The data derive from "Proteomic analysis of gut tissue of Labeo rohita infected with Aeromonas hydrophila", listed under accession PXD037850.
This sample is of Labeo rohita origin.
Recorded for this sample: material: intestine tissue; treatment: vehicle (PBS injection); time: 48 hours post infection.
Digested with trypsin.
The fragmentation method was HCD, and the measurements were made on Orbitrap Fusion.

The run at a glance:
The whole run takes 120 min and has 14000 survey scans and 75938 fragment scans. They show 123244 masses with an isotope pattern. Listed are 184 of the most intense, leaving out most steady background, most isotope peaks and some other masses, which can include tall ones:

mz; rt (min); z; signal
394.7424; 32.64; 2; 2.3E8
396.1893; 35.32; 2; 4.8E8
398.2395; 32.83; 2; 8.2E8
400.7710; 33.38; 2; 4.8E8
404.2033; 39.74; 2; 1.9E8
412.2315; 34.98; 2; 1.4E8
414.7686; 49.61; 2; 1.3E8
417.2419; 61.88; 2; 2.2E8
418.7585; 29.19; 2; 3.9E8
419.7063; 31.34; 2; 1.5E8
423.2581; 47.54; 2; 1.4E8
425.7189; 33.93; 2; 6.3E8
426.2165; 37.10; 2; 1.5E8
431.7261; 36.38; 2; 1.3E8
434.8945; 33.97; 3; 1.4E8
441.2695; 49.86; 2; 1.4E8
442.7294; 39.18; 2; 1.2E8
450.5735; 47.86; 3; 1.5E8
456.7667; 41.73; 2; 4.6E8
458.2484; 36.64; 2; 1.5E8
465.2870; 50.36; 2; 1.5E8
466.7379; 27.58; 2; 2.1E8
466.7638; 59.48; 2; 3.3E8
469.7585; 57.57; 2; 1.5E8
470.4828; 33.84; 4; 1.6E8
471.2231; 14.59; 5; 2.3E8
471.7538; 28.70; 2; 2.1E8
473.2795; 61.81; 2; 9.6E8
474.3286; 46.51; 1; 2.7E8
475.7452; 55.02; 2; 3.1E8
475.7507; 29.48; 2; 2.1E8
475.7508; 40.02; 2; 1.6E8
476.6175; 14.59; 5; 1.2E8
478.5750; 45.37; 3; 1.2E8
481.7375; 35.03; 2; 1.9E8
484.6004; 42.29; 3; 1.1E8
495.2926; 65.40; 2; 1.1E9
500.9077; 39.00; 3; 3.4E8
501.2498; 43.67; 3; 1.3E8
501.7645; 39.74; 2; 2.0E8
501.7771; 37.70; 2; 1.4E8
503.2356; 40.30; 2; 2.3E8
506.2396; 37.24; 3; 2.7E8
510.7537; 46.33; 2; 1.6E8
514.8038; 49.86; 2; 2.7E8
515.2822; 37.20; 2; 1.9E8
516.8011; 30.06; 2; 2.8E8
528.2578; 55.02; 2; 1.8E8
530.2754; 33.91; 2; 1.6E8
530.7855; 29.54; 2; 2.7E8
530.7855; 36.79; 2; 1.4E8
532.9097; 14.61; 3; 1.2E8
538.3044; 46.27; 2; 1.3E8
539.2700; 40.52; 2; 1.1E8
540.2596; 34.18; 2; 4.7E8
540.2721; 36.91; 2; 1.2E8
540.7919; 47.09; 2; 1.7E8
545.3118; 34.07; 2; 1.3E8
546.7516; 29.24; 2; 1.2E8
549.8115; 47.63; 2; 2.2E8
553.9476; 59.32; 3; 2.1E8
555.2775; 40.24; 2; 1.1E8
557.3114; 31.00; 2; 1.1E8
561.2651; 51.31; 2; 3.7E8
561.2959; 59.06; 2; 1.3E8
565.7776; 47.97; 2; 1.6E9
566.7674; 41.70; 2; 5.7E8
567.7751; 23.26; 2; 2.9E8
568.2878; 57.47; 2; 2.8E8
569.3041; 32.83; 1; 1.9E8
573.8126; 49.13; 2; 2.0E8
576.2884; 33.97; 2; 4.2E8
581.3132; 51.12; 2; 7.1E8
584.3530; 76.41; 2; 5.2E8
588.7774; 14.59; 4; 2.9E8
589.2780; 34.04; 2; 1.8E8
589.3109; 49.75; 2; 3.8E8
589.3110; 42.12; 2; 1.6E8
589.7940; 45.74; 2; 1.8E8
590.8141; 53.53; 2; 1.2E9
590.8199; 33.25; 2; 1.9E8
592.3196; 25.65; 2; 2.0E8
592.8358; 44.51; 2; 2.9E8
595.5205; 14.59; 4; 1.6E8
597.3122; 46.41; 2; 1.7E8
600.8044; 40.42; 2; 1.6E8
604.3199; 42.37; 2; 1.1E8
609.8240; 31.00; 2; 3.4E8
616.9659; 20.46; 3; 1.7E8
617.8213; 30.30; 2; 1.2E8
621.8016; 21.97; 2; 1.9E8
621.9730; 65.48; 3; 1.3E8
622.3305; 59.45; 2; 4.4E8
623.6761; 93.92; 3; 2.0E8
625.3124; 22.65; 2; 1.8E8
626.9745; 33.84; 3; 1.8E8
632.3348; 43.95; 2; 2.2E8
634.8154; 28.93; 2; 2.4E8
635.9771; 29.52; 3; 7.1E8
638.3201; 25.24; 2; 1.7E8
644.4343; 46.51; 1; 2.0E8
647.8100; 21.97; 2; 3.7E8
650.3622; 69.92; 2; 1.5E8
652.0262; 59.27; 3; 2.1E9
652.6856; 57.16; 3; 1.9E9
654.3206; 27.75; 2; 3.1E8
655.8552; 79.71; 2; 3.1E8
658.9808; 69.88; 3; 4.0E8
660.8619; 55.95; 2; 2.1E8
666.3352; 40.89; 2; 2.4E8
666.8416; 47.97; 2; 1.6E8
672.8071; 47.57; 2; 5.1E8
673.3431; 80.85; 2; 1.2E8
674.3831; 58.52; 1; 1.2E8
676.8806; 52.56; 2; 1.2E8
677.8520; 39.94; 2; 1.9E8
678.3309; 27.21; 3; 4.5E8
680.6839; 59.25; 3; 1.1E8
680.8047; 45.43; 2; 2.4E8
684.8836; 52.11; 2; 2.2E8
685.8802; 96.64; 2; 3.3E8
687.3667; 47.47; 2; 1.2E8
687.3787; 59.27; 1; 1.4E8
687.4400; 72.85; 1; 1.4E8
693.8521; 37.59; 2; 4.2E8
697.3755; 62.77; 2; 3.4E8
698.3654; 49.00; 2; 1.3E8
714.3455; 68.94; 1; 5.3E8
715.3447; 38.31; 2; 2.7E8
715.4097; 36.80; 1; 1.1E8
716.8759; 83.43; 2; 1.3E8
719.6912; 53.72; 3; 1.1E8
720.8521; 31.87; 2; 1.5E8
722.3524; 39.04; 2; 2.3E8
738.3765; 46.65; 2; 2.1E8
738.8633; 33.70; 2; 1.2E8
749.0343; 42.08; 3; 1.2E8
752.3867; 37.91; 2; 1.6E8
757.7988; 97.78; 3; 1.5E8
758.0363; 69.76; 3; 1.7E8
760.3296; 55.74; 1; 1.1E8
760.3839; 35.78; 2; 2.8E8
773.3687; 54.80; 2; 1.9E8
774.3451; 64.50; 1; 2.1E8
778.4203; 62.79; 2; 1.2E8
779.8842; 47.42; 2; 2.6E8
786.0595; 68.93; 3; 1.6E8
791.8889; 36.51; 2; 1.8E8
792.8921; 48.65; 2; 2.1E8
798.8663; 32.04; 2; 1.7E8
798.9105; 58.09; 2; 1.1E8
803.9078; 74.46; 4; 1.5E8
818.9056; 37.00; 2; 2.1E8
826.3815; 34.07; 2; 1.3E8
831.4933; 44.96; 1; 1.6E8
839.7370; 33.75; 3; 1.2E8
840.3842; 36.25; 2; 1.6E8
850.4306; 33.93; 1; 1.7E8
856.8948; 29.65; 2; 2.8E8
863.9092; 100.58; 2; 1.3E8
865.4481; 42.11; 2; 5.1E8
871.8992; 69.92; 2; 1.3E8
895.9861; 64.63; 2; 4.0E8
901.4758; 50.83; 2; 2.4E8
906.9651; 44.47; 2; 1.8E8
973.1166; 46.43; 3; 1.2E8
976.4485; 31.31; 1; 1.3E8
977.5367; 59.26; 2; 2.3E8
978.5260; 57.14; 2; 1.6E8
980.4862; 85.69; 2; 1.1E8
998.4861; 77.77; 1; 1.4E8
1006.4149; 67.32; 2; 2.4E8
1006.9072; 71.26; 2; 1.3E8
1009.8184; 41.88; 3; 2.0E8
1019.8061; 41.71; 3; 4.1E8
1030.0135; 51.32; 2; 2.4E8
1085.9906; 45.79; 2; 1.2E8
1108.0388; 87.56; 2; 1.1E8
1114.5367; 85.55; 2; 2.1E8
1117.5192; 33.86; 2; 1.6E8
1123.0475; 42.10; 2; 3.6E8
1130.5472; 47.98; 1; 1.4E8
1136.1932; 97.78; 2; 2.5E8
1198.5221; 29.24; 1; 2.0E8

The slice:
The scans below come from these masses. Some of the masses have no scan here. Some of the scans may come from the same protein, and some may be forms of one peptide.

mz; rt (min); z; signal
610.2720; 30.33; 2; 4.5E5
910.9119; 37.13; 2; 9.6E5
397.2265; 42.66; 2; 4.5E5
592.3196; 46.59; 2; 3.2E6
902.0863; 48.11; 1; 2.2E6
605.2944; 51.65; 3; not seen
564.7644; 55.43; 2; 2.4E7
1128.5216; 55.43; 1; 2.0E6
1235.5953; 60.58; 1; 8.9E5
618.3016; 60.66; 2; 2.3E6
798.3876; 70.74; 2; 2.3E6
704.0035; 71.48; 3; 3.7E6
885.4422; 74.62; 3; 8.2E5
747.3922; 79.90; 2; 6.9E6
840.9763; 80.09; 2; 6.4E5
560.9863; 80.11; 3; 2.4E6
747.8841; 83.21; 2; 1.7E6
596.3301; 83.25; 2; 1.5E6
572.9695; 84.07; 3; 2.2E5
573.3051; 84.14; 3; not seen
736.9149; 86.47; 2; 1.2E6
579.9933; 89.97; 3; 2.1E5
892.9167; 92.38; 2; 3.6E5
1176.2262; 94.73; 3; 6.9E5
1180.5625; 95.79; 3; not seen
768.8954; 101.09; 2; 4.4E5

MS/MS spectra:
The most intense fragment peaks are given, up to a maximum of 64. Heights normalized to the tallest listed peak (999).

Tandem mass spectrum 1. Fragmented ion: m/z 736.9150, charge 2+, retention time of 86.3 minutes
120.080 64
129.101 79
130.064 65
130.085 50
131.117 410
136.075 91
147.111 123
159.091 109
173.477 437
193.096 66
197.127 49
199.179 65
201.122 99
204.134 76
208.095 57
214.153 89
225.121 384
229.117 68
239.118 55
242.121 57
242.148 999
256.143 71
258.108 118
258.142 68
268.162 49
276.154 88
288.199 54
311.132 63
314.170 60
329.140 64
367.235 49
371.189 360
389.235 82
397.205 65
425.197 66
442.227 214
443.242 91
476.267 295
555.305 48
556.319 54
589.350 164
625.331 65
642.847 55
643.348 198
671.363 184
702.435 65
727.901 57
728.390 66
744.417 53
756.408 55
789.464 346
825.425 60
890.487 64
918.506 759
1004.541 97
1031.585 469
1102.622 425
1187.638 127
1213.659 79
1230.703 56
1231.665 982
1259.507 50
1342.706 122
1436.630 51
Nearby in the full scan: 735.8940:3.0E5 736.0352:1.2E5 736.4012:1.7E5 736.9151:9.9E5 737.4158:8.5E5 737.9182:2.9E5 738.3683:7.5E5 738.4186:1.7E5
Labelled peaks: 147.111 (y1), 276.154 (y2), 389.235 (y3), 476.267 (y4), 589.350 (y5), 702.435 (y6), 789.464 (y7), 918.506 (y8), 1031.585 (y9), 1102.622 (y10), 1231.665 (y11), 242.148 (b2), 371.189 (b3), 442.227 (b4), 555.305 (b5), 129.101 (y1-18), 130.085 (y1-17), 258.142 (y2-18), 1213.659 (y11-18), 1342.706 (y12-17), 671.363 (y12-18^2), 225.121 (b2-17), 425.197 (b4-17), 214.153 (a2), 727.901 (p-18^2), 728.390 (p-17^2), 201.122 (internal-SL), 258.108 (internal-QE), 311.132 (internal-QEA-18), 314.170 (internal-EAI), 329.140 (internal-QEA)
Call: LQEAIESLLSLEK
Match probability: 99%

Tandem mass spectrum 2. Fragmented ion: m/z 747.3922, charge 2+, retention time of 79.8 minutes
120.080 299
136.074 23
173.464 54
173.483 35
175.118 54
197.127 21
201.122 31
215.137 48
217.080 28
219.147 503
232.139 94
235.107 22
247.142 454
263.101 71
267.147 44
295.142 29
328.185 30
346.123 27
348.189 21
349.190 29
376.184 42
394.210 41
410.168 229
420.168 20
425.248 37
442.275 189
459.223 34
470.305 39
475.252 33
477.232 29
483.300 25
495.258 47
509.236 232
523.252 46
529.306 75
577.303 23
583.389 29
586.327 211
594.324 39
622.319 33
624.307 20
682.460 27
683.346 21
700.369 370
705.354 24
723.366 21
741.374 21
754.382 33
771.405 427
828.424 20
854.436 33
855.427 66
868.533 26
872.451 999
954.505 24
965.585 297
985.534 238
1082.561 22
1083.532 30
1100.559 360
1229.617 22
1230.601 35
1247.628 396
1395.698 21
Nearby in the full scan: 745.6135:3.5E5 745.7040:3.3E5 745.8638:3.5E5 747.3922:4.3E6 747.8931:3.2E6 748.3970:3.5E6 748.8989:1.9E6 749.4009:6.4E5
Labelled peaks: 175.118 (y1), 232.139 (y2), 442.275 (y4), 529.306 (y5), 586.327 (y6), 700.369 (y7), 771.405 (y8), 872.451 (y9), 985.534 (y10), 1100.559 (y11), 1247.628 (y12), 247.142 (b2), 394.210 (b3), 509.236 (b4), 622.319 (b5), 723.366 (b6), 425.248 (y4-17), 683.346 (y7-17), 754.382 (y8-17), 854.436 (y9-18), 855.427 (y9-17), 1082.561 (y11-18), 1083.532 (y11-17), 1229.617 (y12-18), 1230.601 (y12-17), 705.354 (b6-18), 219.147 (a2), 594.324 (a5), 197.127 (internal-IT-18), 215.137 (internal-IT), 235.107 (internal-FD-28), 263.101 (internal-FD), 267.147 (internal-FF-28), 295.142 (internal-FF), 376.184 (internal-FDI), 410.168 (internal-FFD), 477.232 (internal-FDIT), 523.252 (internal-FFDI), 120.080 (imm(F))
Call: VFFDITANGSPIGR
Match probability: 99%

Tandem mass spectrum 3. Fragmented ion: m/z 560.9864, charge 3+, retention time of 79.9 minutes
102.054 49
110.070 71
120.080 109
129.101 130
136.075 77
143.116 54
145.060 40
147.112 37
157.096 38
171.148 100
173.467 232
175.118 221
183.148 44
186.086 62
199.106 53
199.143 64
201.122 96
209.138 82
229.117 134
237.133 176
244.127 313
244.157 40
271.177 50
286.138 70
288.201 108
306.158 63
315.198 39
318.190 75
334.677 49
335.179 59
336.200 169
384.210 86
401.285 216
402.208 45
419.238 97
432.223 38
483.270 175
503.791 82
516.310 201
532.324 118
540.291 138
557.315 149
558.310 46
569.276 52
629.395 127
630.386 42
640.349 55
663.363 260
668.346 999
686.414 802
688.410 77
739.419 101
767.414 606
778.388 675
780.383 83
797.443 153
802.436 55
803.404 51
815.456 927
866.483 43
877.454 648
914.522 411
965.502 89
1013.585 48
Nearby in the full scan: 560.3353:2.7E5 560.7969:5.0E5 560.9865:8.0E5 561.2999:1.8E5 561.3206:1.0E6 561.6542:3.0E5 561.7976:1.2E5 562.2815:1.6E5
Labelled peaks: 175.118 (y1), 288.201 (y2), 401.285 (y3), 516.310 (y4), 629.395 (y5), 315.198 (y5^2), 686.414 (y6), 815.456 (y7), 914.522 (y8), 1013.585 (y9), 237.133 (b2), 336.200 (b3), 483.270 (b4), 540.291 (b5), 668.346 (b6), 334.677 (b6^2), 767.414 (b7), 384.210 (b7^2), 866.483 (b8), 271.177 (y2-17), 797.443 (y7-18), 318.190 (b3-18), 209.138 (a2), 640.349 (a6), 739.419 (a7), 171.148 (internal-VV-28), 186.086 (internal-GQ), 199.143 (internal-VV), 201.122 (internal-VE-28), 229.117 (internal-VE), 286.138 (internal-VEG), 432.223 (internal-VFGQ), 102.054 (imm(E)), 110.070 (imm(H)), 120.080 (imm(F))
Call: HVVFGQVVEGLDIIR
Match probability: 99%

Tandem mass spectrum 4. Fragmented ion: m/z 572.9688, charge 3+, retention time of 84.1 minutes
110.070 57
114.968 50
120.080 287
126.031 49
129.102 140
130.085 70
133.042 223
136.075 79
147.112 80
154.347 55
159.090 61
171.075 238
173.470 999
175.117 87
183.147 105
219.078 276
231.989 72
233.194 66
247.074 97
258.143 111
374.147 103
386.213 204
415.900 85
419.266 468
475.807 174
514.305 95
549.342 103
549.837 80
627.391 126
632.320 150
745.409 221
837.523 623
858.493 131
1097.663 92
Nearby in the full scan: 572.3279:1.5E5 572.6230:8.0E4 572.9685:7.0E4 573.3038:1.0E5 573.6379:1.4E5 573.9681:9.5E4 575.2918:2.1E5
Labelled peaks: 175.117 (y1), 386.213 (y4), 514.305 (y5), 627.391 (y6), 837.523 (y8), 419.266 (y8^2), 475.807 (y9^2), 549.342 (y10^2), 247.074 (b2), 219.078 (a2), 374.147 (internal-C(+57.02)NV), 120.080 (imm(F)), 133.042 (imm(C(cam)))
Call: DMC(+57.02)NVFLPLIKPGGR
Match probability: 99%

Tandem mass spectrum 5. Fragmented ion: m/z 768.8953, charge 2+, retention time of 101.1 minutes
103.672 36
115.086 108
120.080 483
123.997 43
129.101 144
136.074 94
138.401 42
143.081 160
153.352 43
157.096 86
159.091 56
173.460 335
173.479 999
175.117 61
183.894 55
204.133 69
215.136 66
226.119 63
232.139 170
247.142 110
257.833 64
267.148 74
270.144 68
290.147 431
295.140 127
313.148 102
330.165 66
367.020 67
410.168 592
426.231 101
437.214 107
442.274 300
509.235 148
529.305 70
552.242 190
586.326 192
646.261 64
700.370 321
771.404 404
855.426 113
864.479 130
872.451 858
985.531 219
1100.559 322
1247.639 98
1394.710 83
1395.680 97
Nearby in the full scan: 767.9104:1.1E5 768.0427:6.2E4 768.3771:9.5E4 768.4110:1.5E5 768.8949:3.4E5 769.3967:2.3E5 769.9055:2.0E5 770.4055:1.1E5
Against scan 2, the neutral mass is about 43.01 Da heavier. Shared peaks include scan 2's y5, y6, y7, y8, y9, y10, y11 and y12. Shifted by that mass: scan 2's b2 to 290.147, b3 to 437.214, b4 to 552.242.
Labelled peaks: 175.117 (y1), 232.139 (y2), 442.274 (y4), 529.305 (y5), 586.326 (y6), 700.370 (y7), 771.404 (y8), 872.451 (y9), 985.531 (y10), 1100.559 (y11), 1247.639 (y12), 143.081 (b1), 290.147 (b2), 437.214 (b3), 552.242 (b4), 855.426 (y9-17), 115.086 (a1), 215.136 (internal-IT), 267.148 (internal-FF-28), 295.140 (internal-FF), 330.165 (internal-DIT), 410.168 (internal-FFD), 120.080 (imm(F))
Call: (+43.01)-VFFDITANGSPIGR
Match probability: 85%
Other possibilities: other 15%

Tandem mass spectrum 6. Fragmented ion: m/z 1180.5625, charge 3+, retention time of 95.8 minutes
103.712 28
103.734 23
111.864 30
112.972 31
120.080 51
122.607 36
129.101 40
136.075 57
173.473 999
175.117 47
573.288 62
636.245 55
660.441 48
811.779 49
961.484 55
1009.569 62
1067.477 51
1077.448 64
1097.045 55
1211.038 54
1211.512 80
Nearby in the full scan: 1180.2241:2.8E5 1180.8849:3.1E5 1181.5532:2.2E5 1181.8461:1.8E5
Labelled peaks: none
Call: unidentified

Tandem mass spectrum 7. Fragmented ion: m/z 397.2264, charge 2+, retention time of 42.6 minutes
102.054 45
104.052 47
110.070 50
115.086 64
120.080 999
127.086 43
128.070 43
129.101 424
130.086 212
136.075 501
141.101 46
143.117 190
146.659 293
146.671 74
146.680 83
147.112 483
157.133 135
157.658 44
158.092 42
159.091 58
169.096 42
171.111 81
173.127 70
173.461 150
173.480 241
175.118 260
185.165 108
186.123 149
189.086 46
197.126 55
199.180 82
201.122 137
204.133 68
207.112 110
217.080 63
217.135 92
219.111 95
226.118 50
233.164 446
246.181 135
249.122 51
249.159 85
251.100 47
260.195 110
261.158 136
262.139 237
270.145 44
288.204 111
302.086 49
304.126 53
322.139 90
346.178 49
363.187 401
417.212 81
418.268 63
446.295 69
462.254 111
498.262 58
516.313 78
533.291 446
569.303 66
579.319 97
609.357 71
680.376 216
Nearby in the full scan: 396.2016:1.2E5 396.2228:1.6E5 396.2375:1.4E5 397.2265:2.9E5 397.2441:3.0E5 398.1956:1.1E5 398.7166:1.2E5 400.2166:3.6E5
Labelled peaks: 147.112 (y1), 262.139 (y2), 363.187 (y3), 462.254 (y4), 533.291 (y5), 261.158 (b2), 129.101 (y1-18), 130.086 (y1-17), 233.164 (a2), 120.080 (imm(F))
Call: LFAVTDK
Match probability: 75%
Other possibilities: LFESIGK 5%; other 20%

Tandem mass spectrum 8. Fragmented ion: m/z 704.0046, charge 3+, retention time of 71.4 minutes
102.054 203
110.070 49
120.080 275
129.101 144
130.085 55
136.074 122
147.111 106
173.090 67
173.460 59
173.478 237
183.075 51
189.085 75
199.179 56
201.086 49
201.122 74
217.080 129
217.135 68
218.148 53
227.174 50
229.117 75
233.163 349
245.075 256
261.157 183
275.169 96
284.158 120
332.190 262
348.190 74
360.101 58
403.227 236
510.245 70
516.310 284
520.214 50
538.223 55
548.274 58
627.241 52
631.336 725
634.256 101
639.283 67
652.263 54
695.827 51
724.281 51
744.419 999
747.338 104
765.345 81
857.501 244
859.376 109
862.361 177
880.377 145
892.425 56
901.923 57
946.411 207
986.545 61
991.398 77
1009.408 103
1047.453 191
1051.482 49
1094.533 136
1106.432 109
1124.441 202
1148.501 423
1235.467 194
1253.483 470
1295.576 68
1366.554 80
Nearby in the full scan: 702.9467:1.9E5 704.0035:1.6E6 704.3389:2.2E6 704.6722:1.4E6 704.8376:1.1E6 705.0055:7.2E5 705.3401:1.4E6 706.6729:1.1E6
Labelled peaks: 147.111 (y1), 218.148 (y2), 275.169 (y3), 332.190 (y4), 403.227 (y5), 516.310 (y6), 631.336 (y7), 744.419 (y8), 857.501 (y9), 986.545 (y10), 201.086 (b2), 538.223 (b5), 652.263 (b6), 765.345 (b7), 880.377 (b8), 1009.408 (b9), 1124.441 (b10), 1253.483 (b11), 627.241 (b11^2), 1366.554 (b12), 129.101 (y1-18), 130.085 (y1-17), 201.122 (y2-17), 183.075 (b2-18), 520.214 (b5-18), 634.256 (b6-18), 747.338 (b7-18), 862.361 (b8-18), 991.398 (b9-18), 1106.432 (b10-18), 1235.467 (b11-18), 102.054 (a1), 173.090 (a2), 199.179 (internal-IL-28), 217.080 (internal-DE-28), 227.174 (internal-IL), 229.117 (internal-LD), 245.075 (internal-DE), 360.101 (internal-DED), 110.070 (imm(H))
Call: EAEAHNLDEDEILDLAGGAK
Match probability: 99%

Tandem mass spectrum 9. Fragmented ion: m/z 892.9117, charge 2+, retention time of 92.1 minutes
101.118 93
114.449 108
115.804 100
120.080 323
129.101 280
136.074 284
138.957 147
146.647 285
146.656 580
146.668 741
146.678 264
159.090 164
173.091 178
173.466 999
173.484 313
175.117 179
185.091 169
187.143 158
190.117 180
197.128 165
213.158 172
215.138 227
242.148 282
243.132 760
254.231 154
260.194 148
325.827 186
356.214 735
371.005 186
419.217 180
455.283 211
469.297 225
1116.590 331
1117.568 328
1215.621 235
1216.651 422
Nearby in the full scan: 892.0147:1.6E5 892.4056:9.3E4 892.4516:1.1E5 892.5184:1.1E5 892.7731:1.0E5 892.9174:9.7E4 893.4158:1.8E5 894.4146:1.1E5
Labelled peaks: none
Call: no reliable match

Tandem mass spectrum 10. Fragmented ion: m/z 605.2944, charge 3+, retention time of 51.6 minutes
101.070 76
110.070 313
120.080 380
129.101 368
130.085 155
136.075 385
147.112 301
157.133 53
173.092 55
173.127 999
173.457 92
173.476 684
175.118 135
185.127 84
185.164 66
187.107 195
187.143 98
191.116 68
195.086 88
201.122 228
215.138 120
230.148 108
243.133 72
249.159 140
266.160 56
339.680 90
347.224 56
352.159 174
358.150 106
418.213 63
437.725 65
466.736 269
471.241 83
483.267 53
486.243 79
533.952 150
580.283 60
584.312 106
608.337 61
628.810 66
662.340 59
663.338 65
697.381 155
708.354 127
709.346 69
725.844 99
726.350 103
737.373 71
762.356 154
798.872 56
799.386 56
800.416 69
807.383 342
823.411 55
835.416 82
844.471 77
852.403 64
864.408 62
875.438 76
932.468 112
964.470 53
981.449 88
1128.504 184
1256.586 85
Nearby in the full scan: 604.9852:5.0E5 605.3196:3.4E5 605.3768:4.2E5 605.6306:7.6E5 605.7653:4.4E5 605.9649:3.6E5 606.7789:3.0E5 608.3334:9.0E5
Labelled peaks: 147.112 (y1), 347.224 (y3), 608.337 (y5), 737.373 (y6), 852.403 (y7), 981.449 (y8), 1128.504 (y9), 1256.586 (y10), 628.810 (y10^2), 725.844 (y12^2), 807.383 (y13^2), 201.122 (b2), 129.101 (y1-18), 130.085 (y1-17), 798.872 (y13-17^2), 173.127 (a2), 195.086 (internal-GH), 266.160 (internal-HK), 358.150 (internal-YGH), 486.243 (internal-YGHK), 110.070 (imm(H)), 120.080 (imm(F)), 136.075 (imm(Y)), 726.350 (y12^2 isotope)
Call: SIYGHKFEDENFSLK
Match probability: 99%

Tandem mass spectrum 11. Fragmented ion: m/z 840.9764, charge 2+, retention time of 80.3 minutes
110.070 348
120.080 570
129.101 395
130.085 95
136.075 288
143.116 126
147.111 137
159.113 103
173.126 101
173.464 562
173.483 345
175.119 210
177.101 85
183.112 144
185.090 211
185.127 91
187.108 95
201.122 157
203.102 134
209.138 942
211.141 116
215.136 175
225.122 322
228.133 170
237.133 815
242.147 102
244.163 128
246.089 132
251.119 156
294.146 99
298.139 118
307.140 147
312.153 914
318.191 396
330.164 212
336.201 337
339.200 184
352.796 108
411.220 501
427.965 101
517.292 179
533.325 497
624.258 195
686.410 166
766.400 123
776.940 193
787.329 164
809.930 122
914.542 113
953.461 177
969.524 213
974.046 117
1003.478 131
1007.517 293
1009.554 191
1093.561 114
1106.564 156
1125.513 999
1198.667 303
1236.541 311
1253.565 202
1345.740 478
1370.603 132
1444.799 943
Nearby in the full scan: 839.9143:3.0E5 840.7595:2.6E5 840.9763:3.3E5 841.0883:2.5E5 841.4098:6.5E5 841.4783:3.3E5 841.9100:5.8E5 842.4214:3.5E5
Same neutral mass as scan 3, in a different charge state and at about the same time. The peaks in common include scan 3's b2, b3, y1, y6 and y8.
Labelled peaks: 175.119 (y1), 686.410 (y6), 914.542 (y8), 1198.667 (y11), 1345.740 (y12), 1444.799 (y13), 237.133 (b2), 336.201 (b3), 318.191 (b3-18), 209.138 (a2), 110.070 (imm(H)), 120.080 (imm(F))
Call: HVVFGQVVEGLDIIR
Match probability: 90%

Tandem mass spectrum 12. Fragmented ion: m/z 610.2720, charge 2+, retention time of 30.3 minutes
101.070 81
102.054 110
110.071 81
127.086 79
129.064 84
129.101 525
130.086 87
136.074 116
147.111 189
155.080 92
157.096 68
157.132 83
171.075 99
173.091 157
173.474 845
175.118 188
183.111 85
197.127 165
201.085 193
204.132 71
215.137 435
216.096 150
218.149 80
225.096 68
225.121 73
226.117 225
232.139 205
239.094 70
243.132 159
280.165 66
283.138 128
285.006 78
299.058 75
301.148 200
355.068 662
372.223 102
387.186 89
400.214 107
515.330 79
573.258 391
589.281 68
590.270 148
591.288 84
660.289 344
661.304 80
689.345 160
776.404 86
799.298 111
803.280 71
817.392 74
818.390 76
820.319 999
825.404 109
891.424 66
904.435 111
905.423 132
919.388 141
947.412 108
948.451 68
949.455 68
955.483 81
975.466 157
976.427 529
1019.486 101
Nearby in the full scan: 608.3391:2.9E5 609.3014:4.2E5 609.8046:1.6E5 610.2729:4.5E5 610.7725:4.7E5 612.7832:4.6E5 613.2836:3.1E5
Labelled peaks: 175.118 (y1), 232.139 (y2), 573.258 (y5), 660.289 (y6), 820.319 (y7), 919.388 (y8), 301.148 (b4), 400.214 (b5), 226.117 (b3-18), 283.138 (b4-18), 372.223 (a5), 102.054 (imm(E))
Call: GSVGVC(+57.02)SPEDGR
Match probability: 99%
Apparently also in the isolation window: ELASQVNEEAK [z=2] - 147.111 (y1), 218.149 (y2), 243.132 (b2), 590.270 (y5), 689.345 (y6), 904.435 (y8), 975.466 (y9)

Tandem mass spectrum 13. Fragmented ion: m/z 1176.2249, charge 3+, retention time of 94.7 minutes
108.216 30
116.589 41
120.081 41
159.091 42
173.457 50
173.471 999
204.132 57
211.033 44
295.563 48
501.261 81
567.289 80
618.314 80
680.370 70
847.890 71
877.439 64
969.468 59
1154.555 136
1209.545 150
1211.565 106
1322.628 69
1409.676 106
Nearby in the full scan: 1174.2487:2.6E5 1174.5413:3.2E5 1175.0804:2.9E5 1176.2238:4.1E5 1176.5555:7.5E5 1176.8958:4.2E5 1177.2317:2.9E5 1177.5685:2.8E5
Labelled peaks: 204.132 (y2), 618.314 (y5), 877.439 (y8), 1209.545 (y11), 1322.628 (y12), 567.289 (b6), 680.370 (b7), 969.468 (b10), 1154.555 (b12), 1211.565 (b13), 847.890 (b18^2), 120.081 (imm(F)), 159.091 (imm(W))
Call: HTSAGILSMANAGPNTNGSQFFIC(+57.02)TAATSWLDGK with an M+1 precursor
Match probability: 85%
Other possibilities: other 15%

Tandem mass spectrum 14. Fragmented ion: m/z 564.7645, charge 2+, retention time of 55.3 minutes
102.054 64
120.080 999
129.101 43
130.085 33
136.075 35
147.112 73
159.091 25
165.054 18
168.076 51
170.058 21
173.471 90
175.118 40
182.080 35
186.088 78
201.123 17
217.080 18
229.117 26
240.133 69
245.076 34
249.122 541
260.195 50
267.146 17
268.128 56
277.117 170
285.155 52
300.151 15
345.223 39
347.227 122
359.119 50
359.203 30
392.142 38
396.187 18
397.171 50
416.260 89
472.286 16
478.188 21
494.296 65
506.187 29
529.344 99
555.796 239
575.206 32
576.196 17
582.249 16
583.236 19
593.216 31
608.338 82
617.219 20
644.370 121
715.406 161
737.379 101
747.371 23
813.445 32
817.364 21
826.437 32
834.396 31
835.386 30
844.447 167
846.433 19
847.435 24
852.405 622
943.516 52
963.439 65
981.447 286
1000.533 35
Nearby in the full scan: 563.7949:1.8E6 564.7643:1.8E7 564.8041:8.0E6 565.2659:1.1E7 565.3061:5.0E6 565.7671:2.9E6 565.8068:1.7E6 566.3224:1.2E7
Against scan 10, the neutral mass is about 685.35 Da lighter. Shared peaks include scan 10's y1, y3, y5, y6, y7 and y8.
Labelled peaks: 147.112 (y1), 260.195 (y2), 347.227 (y3), 494.296 (y4), 608.338 (y5), 737.379 (y6), 852.405 (y7), 981.447 (y8), 277.117 (b2), 392.142 (b3), 129.101 (y1-18), 130.085 (y1-17), 834.396 (y7-18), 835.386 (y7-17), 963.439 (y8-18), 617.219 (b5-18), 249.122 (a2), 201.123 (internal-SL), 217.080 (internal-ED-28), 245.076 (internal-ED), 359.119 (internal-DEN), 478.188 (internal-ENFS), 506.187 (internal-DENF), 102.054 (imm(E)), 120.080 (imm(F))
Call: FEDENFSLK
Match probability: 99%
Apparently also in the isolation window: QGVEADIAGLR [z=2] - 175.118 (y1), 186.088 (b2), 285.155 (b3), 345.223 (y3), 416.260 (y4), 529.344 (y5), 644.370 (y6), 715.406 (y7), 844.447 (y8), 943.516 (y9), 1000.533 (y10)

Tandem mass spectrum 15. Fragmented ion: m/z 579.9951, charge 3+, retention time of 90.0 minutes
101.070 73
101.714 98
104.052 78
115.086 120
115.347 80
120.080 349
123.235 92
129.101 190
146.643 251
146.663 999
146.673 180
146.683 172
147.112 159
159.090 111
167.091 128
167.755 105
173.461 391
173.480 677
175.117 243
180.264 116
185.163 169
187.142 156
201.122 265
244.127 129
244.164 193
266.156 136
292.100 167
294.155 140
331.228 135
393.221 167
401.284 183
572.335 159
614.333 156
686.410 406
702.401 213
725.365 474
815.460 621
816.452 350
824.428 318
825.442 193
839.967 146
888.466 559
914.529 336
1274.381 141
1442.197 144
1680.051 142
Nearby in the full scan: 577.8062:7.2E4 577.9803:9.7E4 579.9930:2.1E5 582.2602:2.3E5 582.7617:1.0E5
Labelled peaks: 175.117 (y1), 401.284 (y3), 686.410 (y6), 815.460 (y7), 914.529 (y8), 294.155 (b2), 393.221 (b3), 725.365 (b6), 824.428 (b7), 167.091 (a1), 266.156 (a2), 101.070 (imm(Q)), 120.080 (imm(F))
Call: (+57.02)-HVVFGQVVEGLDIIR
Match probability: 45%
Other possibilities: H(+57.02)VVFGQVVEGLDIIR 25%; other 30%

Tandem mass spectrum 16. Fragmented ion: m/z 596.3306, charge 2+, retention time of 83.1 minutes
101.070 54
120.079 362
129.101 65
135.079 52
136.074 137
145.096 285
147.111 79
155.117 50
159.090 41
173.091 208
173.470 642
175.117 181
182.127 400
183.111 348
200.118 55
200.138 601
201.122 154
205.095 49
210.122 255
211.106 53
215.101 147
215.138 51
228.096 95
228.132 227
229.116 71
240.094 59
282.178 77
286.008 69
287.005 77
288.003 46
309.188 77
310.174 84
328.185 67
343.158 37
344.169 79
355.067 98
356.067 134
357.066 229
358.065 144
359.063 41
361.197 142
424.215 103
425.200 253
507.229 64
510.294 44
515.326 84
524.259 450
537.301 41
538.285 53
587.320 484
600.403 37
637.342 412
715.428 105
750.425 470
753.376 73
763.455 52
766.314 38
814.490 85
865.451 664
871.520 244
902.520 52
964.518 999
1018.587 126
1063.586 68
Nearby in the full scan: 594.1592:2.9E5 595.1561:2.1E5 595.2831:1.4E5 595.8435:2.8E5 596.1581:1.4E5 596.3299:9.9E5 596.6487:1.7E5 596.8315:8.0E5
Labelled peaks: 175.117 (y1), 361.197 (y2), 524.259 (y3), 637.342 (y4), 750.425 (y5), 865.451 (y6), 964.518 (y7), 1063.586 (y8), 228.132 (b2), 344.169 (y2-17), 507.229 (y3-17), 210.122 (b2-18), 211.106 (b2-17), 309.188 (b3-18), 310.174 (b3-17), 424.215 (b4-18), 425.200 (b4-17), 537.301 (b5-18), 538.285 (b5-17), 101.070 (a1), 200.138 (a2), 587.320 (p-18^2), 201.122 (internal-DL-28), 215.101 (internal-VD), 229.116 (internal-DL), 328.185 (internal-VDL), 136.074 (imm(Y)), 159.090 (imm(W))
Call: QVVDLLYWR
Match probability: 99%

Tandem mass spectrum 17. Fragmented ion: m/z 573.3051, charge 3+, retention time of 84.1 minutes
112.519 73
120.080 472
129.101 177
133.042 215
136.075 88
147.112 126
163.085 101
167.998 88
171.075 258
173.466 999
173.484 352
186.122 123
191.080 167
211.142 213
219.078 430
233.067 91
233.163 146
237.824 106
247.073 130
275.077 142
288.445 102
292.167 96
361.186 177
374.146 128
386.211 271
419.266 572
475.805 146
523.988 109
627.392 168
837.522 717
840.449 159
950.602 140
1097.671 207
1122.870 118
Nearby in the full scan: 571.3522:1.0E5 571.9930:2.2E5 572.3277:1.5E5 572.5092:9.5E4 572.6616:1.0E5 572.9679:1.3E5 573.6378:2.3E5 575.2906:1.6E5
Labelled peaks: 386.211 (y4), 627.392 (y6), 837.522 (y8), 419.266 (y8^2), 950.602 (y9), 475.805 (y9^2), 1097.671 (y10), 247.073 (b2), 219.078 (a2), 211.142 (internal-LP), 275.077 (internal-C(+57.02)N), 361.186 (internal-NVF), 374.146 (internal-C(+57.02)NV), 120.080 (imm(F)), 133.042 (imm(C(cam)))
Call: DMC(+57.02)NVFLPLIKPGGR with an M+1 precursor
Match probability: 90%

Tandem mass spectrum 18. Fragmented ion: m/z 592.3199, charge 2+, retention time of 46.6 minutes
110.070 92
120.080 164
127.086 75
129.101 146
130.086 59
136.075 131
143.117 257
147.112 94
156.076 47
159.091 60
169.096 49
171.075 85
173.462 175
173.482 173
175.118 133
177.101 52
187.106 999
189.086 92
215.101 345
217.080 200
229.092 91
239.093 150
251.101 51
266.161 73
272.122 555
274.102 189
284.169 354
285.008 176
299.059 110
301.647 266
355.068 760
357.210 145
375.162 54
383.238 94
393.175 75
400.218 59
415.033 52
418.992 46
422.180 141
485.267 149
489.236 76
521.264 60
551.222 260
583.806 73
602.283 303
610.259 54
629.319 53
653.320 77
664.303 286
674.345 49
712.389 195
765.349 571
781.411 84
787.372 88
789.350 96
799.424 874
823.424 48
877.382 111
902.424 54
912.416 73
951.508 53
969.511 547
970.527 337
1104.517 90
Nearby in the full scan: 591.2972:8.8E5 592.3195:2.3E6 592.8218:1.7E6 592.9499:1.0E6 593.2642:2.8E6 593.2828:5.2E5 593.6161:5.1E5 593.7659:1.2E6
Labelled peaks: 147.112 (y1), 284.169 (y2), 383.238 (y3), 712.389 (y6), 799.424 (y7), 400.218 (y7^2), 485.267 (y9^2), 215.101 (b2), 272.122 (b3), 129.101 (y1-18), 130.086 (y1-17), 266.161 (y2-18), 781.411 (y7-18), 187.106 (a2), 583.806 (p-17^2), 357.210 (internal-VGIS), 110.070 (imm(H))
Call: DVGISSELVHK
Match probability: 99%
Apparently also in the isolation window: TDGFTIESC(+57.02)R [z=2] - 175.118 (y1), 217.080 (b2), 274.102 (b3), 422.180 (y3), 551.222 (y4), 664.303 (y5), 765.349 (y6), 912.416 (y7)

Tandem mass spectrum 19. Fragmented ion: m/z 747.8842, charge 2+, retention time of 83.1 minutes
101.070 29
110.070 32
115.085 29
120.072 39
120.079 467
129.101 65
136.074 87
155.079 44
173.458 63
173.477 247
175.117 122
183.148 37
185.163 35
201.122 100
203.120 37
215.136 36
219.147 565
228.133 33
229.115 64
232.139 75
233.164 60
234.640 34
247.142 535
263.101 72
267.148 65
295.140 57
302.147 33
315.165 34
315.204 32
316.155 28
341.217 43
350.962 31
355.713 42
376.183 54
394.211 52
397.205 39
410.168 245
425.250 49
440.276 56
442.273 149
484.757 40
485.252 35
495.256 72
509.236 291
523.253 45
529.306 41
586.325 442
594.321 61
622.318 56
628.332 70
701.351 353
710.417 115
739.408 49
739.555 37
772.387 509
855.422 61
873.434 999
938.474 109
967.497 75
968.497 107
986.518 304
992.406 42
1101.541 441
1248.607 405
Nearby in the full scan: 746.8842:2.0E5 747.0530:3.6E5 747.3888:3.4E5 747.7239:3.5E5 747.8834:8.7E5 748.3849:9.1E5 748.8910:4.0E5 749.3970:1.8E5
Compared with scan 2, the neutral mass is about 0.98 Da heavier. The peaks in common include that scan's b3, b4, b5, y1, y2, y4, y5 and y6. Moved by the same mass: that scan's y7 to 701.351, y8 to 772.387, y9 to 873.434, y10 to 986.518, y11 to 1101.541.
Labelled peaks: 175.117 (y1), 232.139 (y2), 442.273 (y4), 529.306 (y5), 586.325 (y6), 701.351 (y7), 772.387 (y8), 873.434 (y9), 986.518 (y10), 1101.541 (y11), 1248.607 (y12), 247.142 (b2), 394.211 (b3), 509.236 (b4), 622.318 (b5), 425.250 (y4-17), 855.422 (y9-18), 484.757 (y10-18^2), 485.252 (y10-17^2), 219.147 (a2), 594.321 (a5), 201.122 (internal-DI-28), 215.136 (internal-IT), 229.115 (internal-DI), 263.101 (internal-FD), 267.148 (internal-FF-28), 295.140 (internal-FF), 376.183 (internal-FDI), 410.168 (internal-FFD), 523.253 (internal-FFDI), 120.079 (imm(F))
Call: VFFDITAN(+0.98)GSPIGR
Match probability: 99%

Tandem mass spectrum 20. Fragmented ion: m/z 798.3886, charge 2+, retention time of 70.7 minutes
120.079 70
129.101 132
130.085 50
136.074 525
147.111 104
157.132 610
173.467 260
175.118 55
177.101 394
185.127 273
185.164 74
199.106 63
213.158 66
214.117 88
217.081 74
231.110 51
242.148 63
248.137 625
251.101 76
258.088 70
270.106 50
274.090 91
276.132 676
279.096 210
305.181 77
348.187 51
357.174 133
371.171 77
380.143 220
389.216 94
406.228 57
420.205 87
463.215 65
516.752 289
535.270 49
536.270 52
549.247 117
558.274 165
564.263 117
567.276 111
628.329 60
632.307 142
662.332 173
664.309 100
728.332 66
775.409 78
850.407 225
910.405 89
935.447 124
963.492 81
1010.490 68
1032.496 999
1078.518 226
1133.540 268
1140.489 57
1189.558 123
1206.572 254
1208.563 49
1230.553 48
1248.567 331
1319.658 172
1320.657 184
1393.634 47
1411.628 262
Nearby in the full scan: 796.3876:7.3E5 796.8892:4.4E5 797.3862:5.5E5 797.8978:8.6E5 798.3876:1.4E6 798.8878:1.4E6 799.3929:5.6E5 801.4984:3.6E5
Labelled peaks: 147.111 (y1), 305.181 (y3), 420.205 (y4), 549.247 (y5), 662.332 (y6), 775.409 (y7), 935.447 (y8), 1032.496 (y9), 516.752 (y9^2), 1133.540 (y10), 567.276 (y10^2), 1248.567 (y11), 1411.628 (y12), 185.127 (b2), 348.187 (b3), 463.215 (b4), 564.263 (b5), 129.101 (y1-18), 130.085 (y1-17), 558.274 (y10-18^2), 1230.553 (y11-18), 1393.634 (y12-18), 157.132 (a2), 536.270 (a5), 199.106 (internal-TP), 217.081 (internal-DT), 251.101 (internal-YD-28), 258.088 (internal-PC(+57.02)), 279.096 (internal-YD), 371.171 (internal-PC(+57.02)I), 380.143 (internal-YDT), 136.074 (imm(Y))
Call: AIYDTPC(+57.02)ILEDASK
Match probability: 99%

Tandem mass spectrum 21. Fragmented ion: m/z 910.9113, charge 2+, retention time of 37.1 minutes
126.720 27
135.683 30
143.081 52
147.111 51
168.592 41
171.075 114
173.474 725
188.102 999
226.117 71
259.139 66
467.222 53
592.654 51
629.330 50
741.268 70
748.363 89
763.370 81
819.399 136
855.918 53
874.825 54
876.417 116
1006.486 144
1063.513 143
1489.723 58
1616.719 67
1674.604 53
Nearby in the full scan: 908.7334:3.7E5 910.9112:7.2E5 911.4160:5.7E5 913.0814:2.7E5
Labelled peaks: none
Call: no confident match

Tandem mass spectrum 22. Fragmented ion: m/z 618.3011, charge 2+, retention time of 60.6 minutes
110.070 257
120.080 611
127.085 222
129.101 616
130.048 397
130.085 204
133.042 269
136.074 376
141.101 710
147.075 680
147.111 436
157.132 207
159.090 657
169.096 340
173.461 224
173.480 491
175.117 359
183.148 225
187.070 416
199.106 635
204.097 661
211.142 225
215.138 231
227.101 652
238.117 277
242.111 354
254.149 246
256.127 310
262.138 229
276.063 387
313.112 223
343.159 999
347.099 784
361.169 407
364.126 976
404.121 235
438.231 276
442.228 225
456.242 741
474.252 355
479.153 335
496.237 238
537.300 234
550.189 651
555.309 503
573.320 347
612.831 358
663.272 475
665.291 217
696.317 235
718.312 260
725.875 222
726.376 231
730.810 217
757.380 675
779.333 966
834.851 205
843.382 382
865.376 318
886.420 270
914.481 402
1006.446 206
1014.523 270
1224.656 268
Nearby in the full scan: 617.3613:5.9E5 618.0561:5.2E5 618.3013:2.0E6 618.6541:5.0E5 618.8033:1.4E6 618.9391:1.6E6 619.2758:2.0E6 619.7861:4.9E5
Labelled peaks: 147.075 (y1), 204.097 (y2), 364.126 (y3), 479.153 (y4), 550.189 (y5), 663.272 (y6), 361.169 (b4), 474.252 (b5), 573.320 (b6), 130.048 (y1-17), 187.070 (y2-17), 347.099 (y3-17), 242.111 (b3-18), 343.159 (b4-18), 456.242 (b5-18), 555.309 (b6-18), 404.121 (internal-ADC(+57.02)G), 133.042 (imm(C(cam)))
Call: TSATIVIADC(+57.02)GQ
Match probability: 99%

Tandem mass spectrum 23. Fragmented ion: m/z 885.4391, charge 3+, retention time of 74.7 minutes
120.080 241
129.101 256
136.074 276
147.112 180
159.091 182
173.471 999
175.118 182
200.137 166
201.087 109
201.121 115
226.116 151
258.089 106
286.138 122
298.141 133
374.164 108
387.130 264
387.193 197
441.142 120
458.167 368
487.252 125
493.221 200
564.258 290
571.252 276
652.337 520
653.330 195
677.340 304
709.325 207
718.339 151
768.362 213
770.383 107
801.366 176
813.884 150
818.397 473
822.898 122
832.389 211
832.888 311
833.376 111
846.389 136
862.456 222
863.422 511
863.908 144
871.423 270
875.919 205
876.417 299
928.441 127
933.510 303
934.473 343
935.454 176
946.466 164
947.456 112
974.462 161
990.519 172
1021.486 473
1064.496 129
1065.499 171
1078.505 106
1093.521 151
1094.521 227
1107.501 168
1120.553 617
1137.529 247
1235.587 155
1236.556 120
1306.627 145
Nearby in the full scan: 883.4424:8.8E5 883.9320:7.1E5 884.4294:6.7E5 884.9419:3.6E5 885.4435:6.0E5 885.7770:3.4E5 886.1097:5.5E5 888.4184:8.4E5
Labelled peaks: 147.112 (y1), 493.221 (y5), 564.258 (y6), 677.340 (y7), 863.422 (y8), 1021.486 (y10), 1120.553 (y11), 768.362 (y15^2), 832.888 (y16^2), 652.337 (b7), 933.510 (b10), 990.519 (b11), 718.339 (b15^2), 129.101 (y1-18), 846.389 (y8-17), 1064.496 (y22-17^2), 159.091 (imm(W))
Call: VVSHSAAPLAGENDSVVSAWLAGDSSK
Match probability: 99%

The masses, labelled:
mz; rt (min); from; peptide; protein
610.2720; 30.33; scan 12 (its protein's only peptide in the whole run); GSVGVC(+57.02)SPEDGR; Laminin subunit gamma-3 (A0ABQ8MP40) (rests on one peptide)
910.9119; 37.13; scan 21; unassigned; -
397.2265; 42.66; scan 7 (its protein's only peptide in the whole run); LFAVTDK (uncertain); Pitrilysin metalloproteinase 1 (A0ABQ8MZ66), if the peptide is right (rests on one peptide)
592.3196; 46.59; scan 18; DVGISSELVHK; Reticulon (A0ABQ8MK65)
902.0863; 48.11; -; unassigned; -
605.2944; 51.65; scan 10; SIYGHKFEDENFSLK; Peptidyl-prolyl cis-trans isomerase (A0A498MHQ4)
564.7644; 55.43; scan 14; FEDENFSLK; Peptidyl-prolyl cis-trans isomerase (A0A498MHQ4)
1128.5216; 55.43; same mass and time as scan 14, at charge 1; FEDENFSLK; Peptidyl-prolyl cis-trans isomerase (A0A498MHQ4)
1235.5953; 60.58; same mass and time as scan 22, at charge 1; TSATIVIADC(+57.02)GQ; Peptidyl-prolyl cis-trans isomerase (A0A498MHQ4)
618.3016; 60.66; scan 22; TSATIVIADC(+57.02)GQ; Peptidyl-prolyl cis-trans isomerase (A0A498MHQ4)
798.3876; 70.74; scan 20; AIYDTPC(+57.02)ILEDASK; 26S proteasome non-ATPase regulatory subunit 12 (A0A498MYH7)
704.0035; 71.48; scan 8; EAEAHNLDEDEILDLAGGAK; Reticulon (A0ABQ8MK65)
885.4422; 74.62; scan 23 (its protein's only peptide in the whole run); VVSHSAAPLAGENDSVVSAWLAGDSSK; Nucleoporin Nup43 (A0ABQ8L0P3) (rests on one peptide)
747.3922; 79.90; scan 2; VFFDITANGSPIGR; Peptidyl-prolyl cis-trans isomerase (A0A498MHQ4)
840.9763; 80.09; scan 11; HVVFGQVVEGLDIIR; Peptidyl-prolyl cis-trans isomerase (A0A498MHQ4)
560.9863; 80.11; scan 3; HVVFGQVVEGLDIIR; Peptidyl-prolyl cis-trans isomerase (A0A498MHQ4)
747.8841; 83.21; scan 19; VFFDITAN(+0.98)GSPIGR; Peptidyl-prolyl cis-trans isomerase (A0A498MHQ4)
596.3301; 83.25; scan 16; QVVDLLYWR; Reticulon (A0ABQ8MK65)
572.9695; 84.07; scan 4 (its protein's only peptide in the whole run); DMC(+57.02)NVFLPLIKPGGR; carbonyl reductase (NADPH) (A0A498NJN0) (rests on one peptide)
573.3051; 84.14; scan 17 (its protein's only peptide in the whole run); DMC(+57.02)NVFLPLIKPGGR with an M+1 precursor; carbonyl reductase (NADPH) (A0A498NJN0) (rests on one peptide)
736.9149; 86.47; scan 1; LQEAIESLLSLEK; 26S proteasome non-ATPase regulatory subunit 12 (A0A498MYH7)
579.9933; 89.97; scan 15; (+57.02)-HVVFGQVVEGLDIIR (only a guess); Peptidyl-prolyl cis-trans isomerase (A0A498MHQ4), if the peptide is right
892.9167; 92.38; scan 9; unassigned; -
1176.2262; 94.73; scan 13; HTSAGILSMANAGPNTNGSQFFIC(+57.02)TAATSWLDGK with an M+1 precursor; Peptidyl-prolyl cis-trans isomerase (A0A498MHQ4)
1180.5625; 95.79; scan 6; unassigned; -
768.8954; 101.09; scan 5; (+43.01)-VFFDITANGSPIGR; Peptidyl-prolyl cis-trans isomerase (A0A498MHQ4)

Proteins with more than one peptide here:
- Scans 1 and 20: 2 peptides of 26S proteasome non-ATPase regulatory subunit 12 (ROHU_021866, A0A498MYH7). These scans cover residues 40-52 and 228-241 of its 435 residues.
- Scans 2, 3, 5, 10, 11, 13, 14, 19 and 22: 6 peptides of Peptidyl-prolyl cis-trans isomerase (ROHU_024689, A0A498MHQ4). These scans cover residues 6-19, 77-140 and 152-163 of its 164 residues. Scan 15 may belong here too.
- Scans 8, 16 and 18: 3 peptides of Reticulon (H4Q32_011725, A0ABQ8MK65). These scans cover residues 44-63, 184-192 and 260-270 of its 372 residues.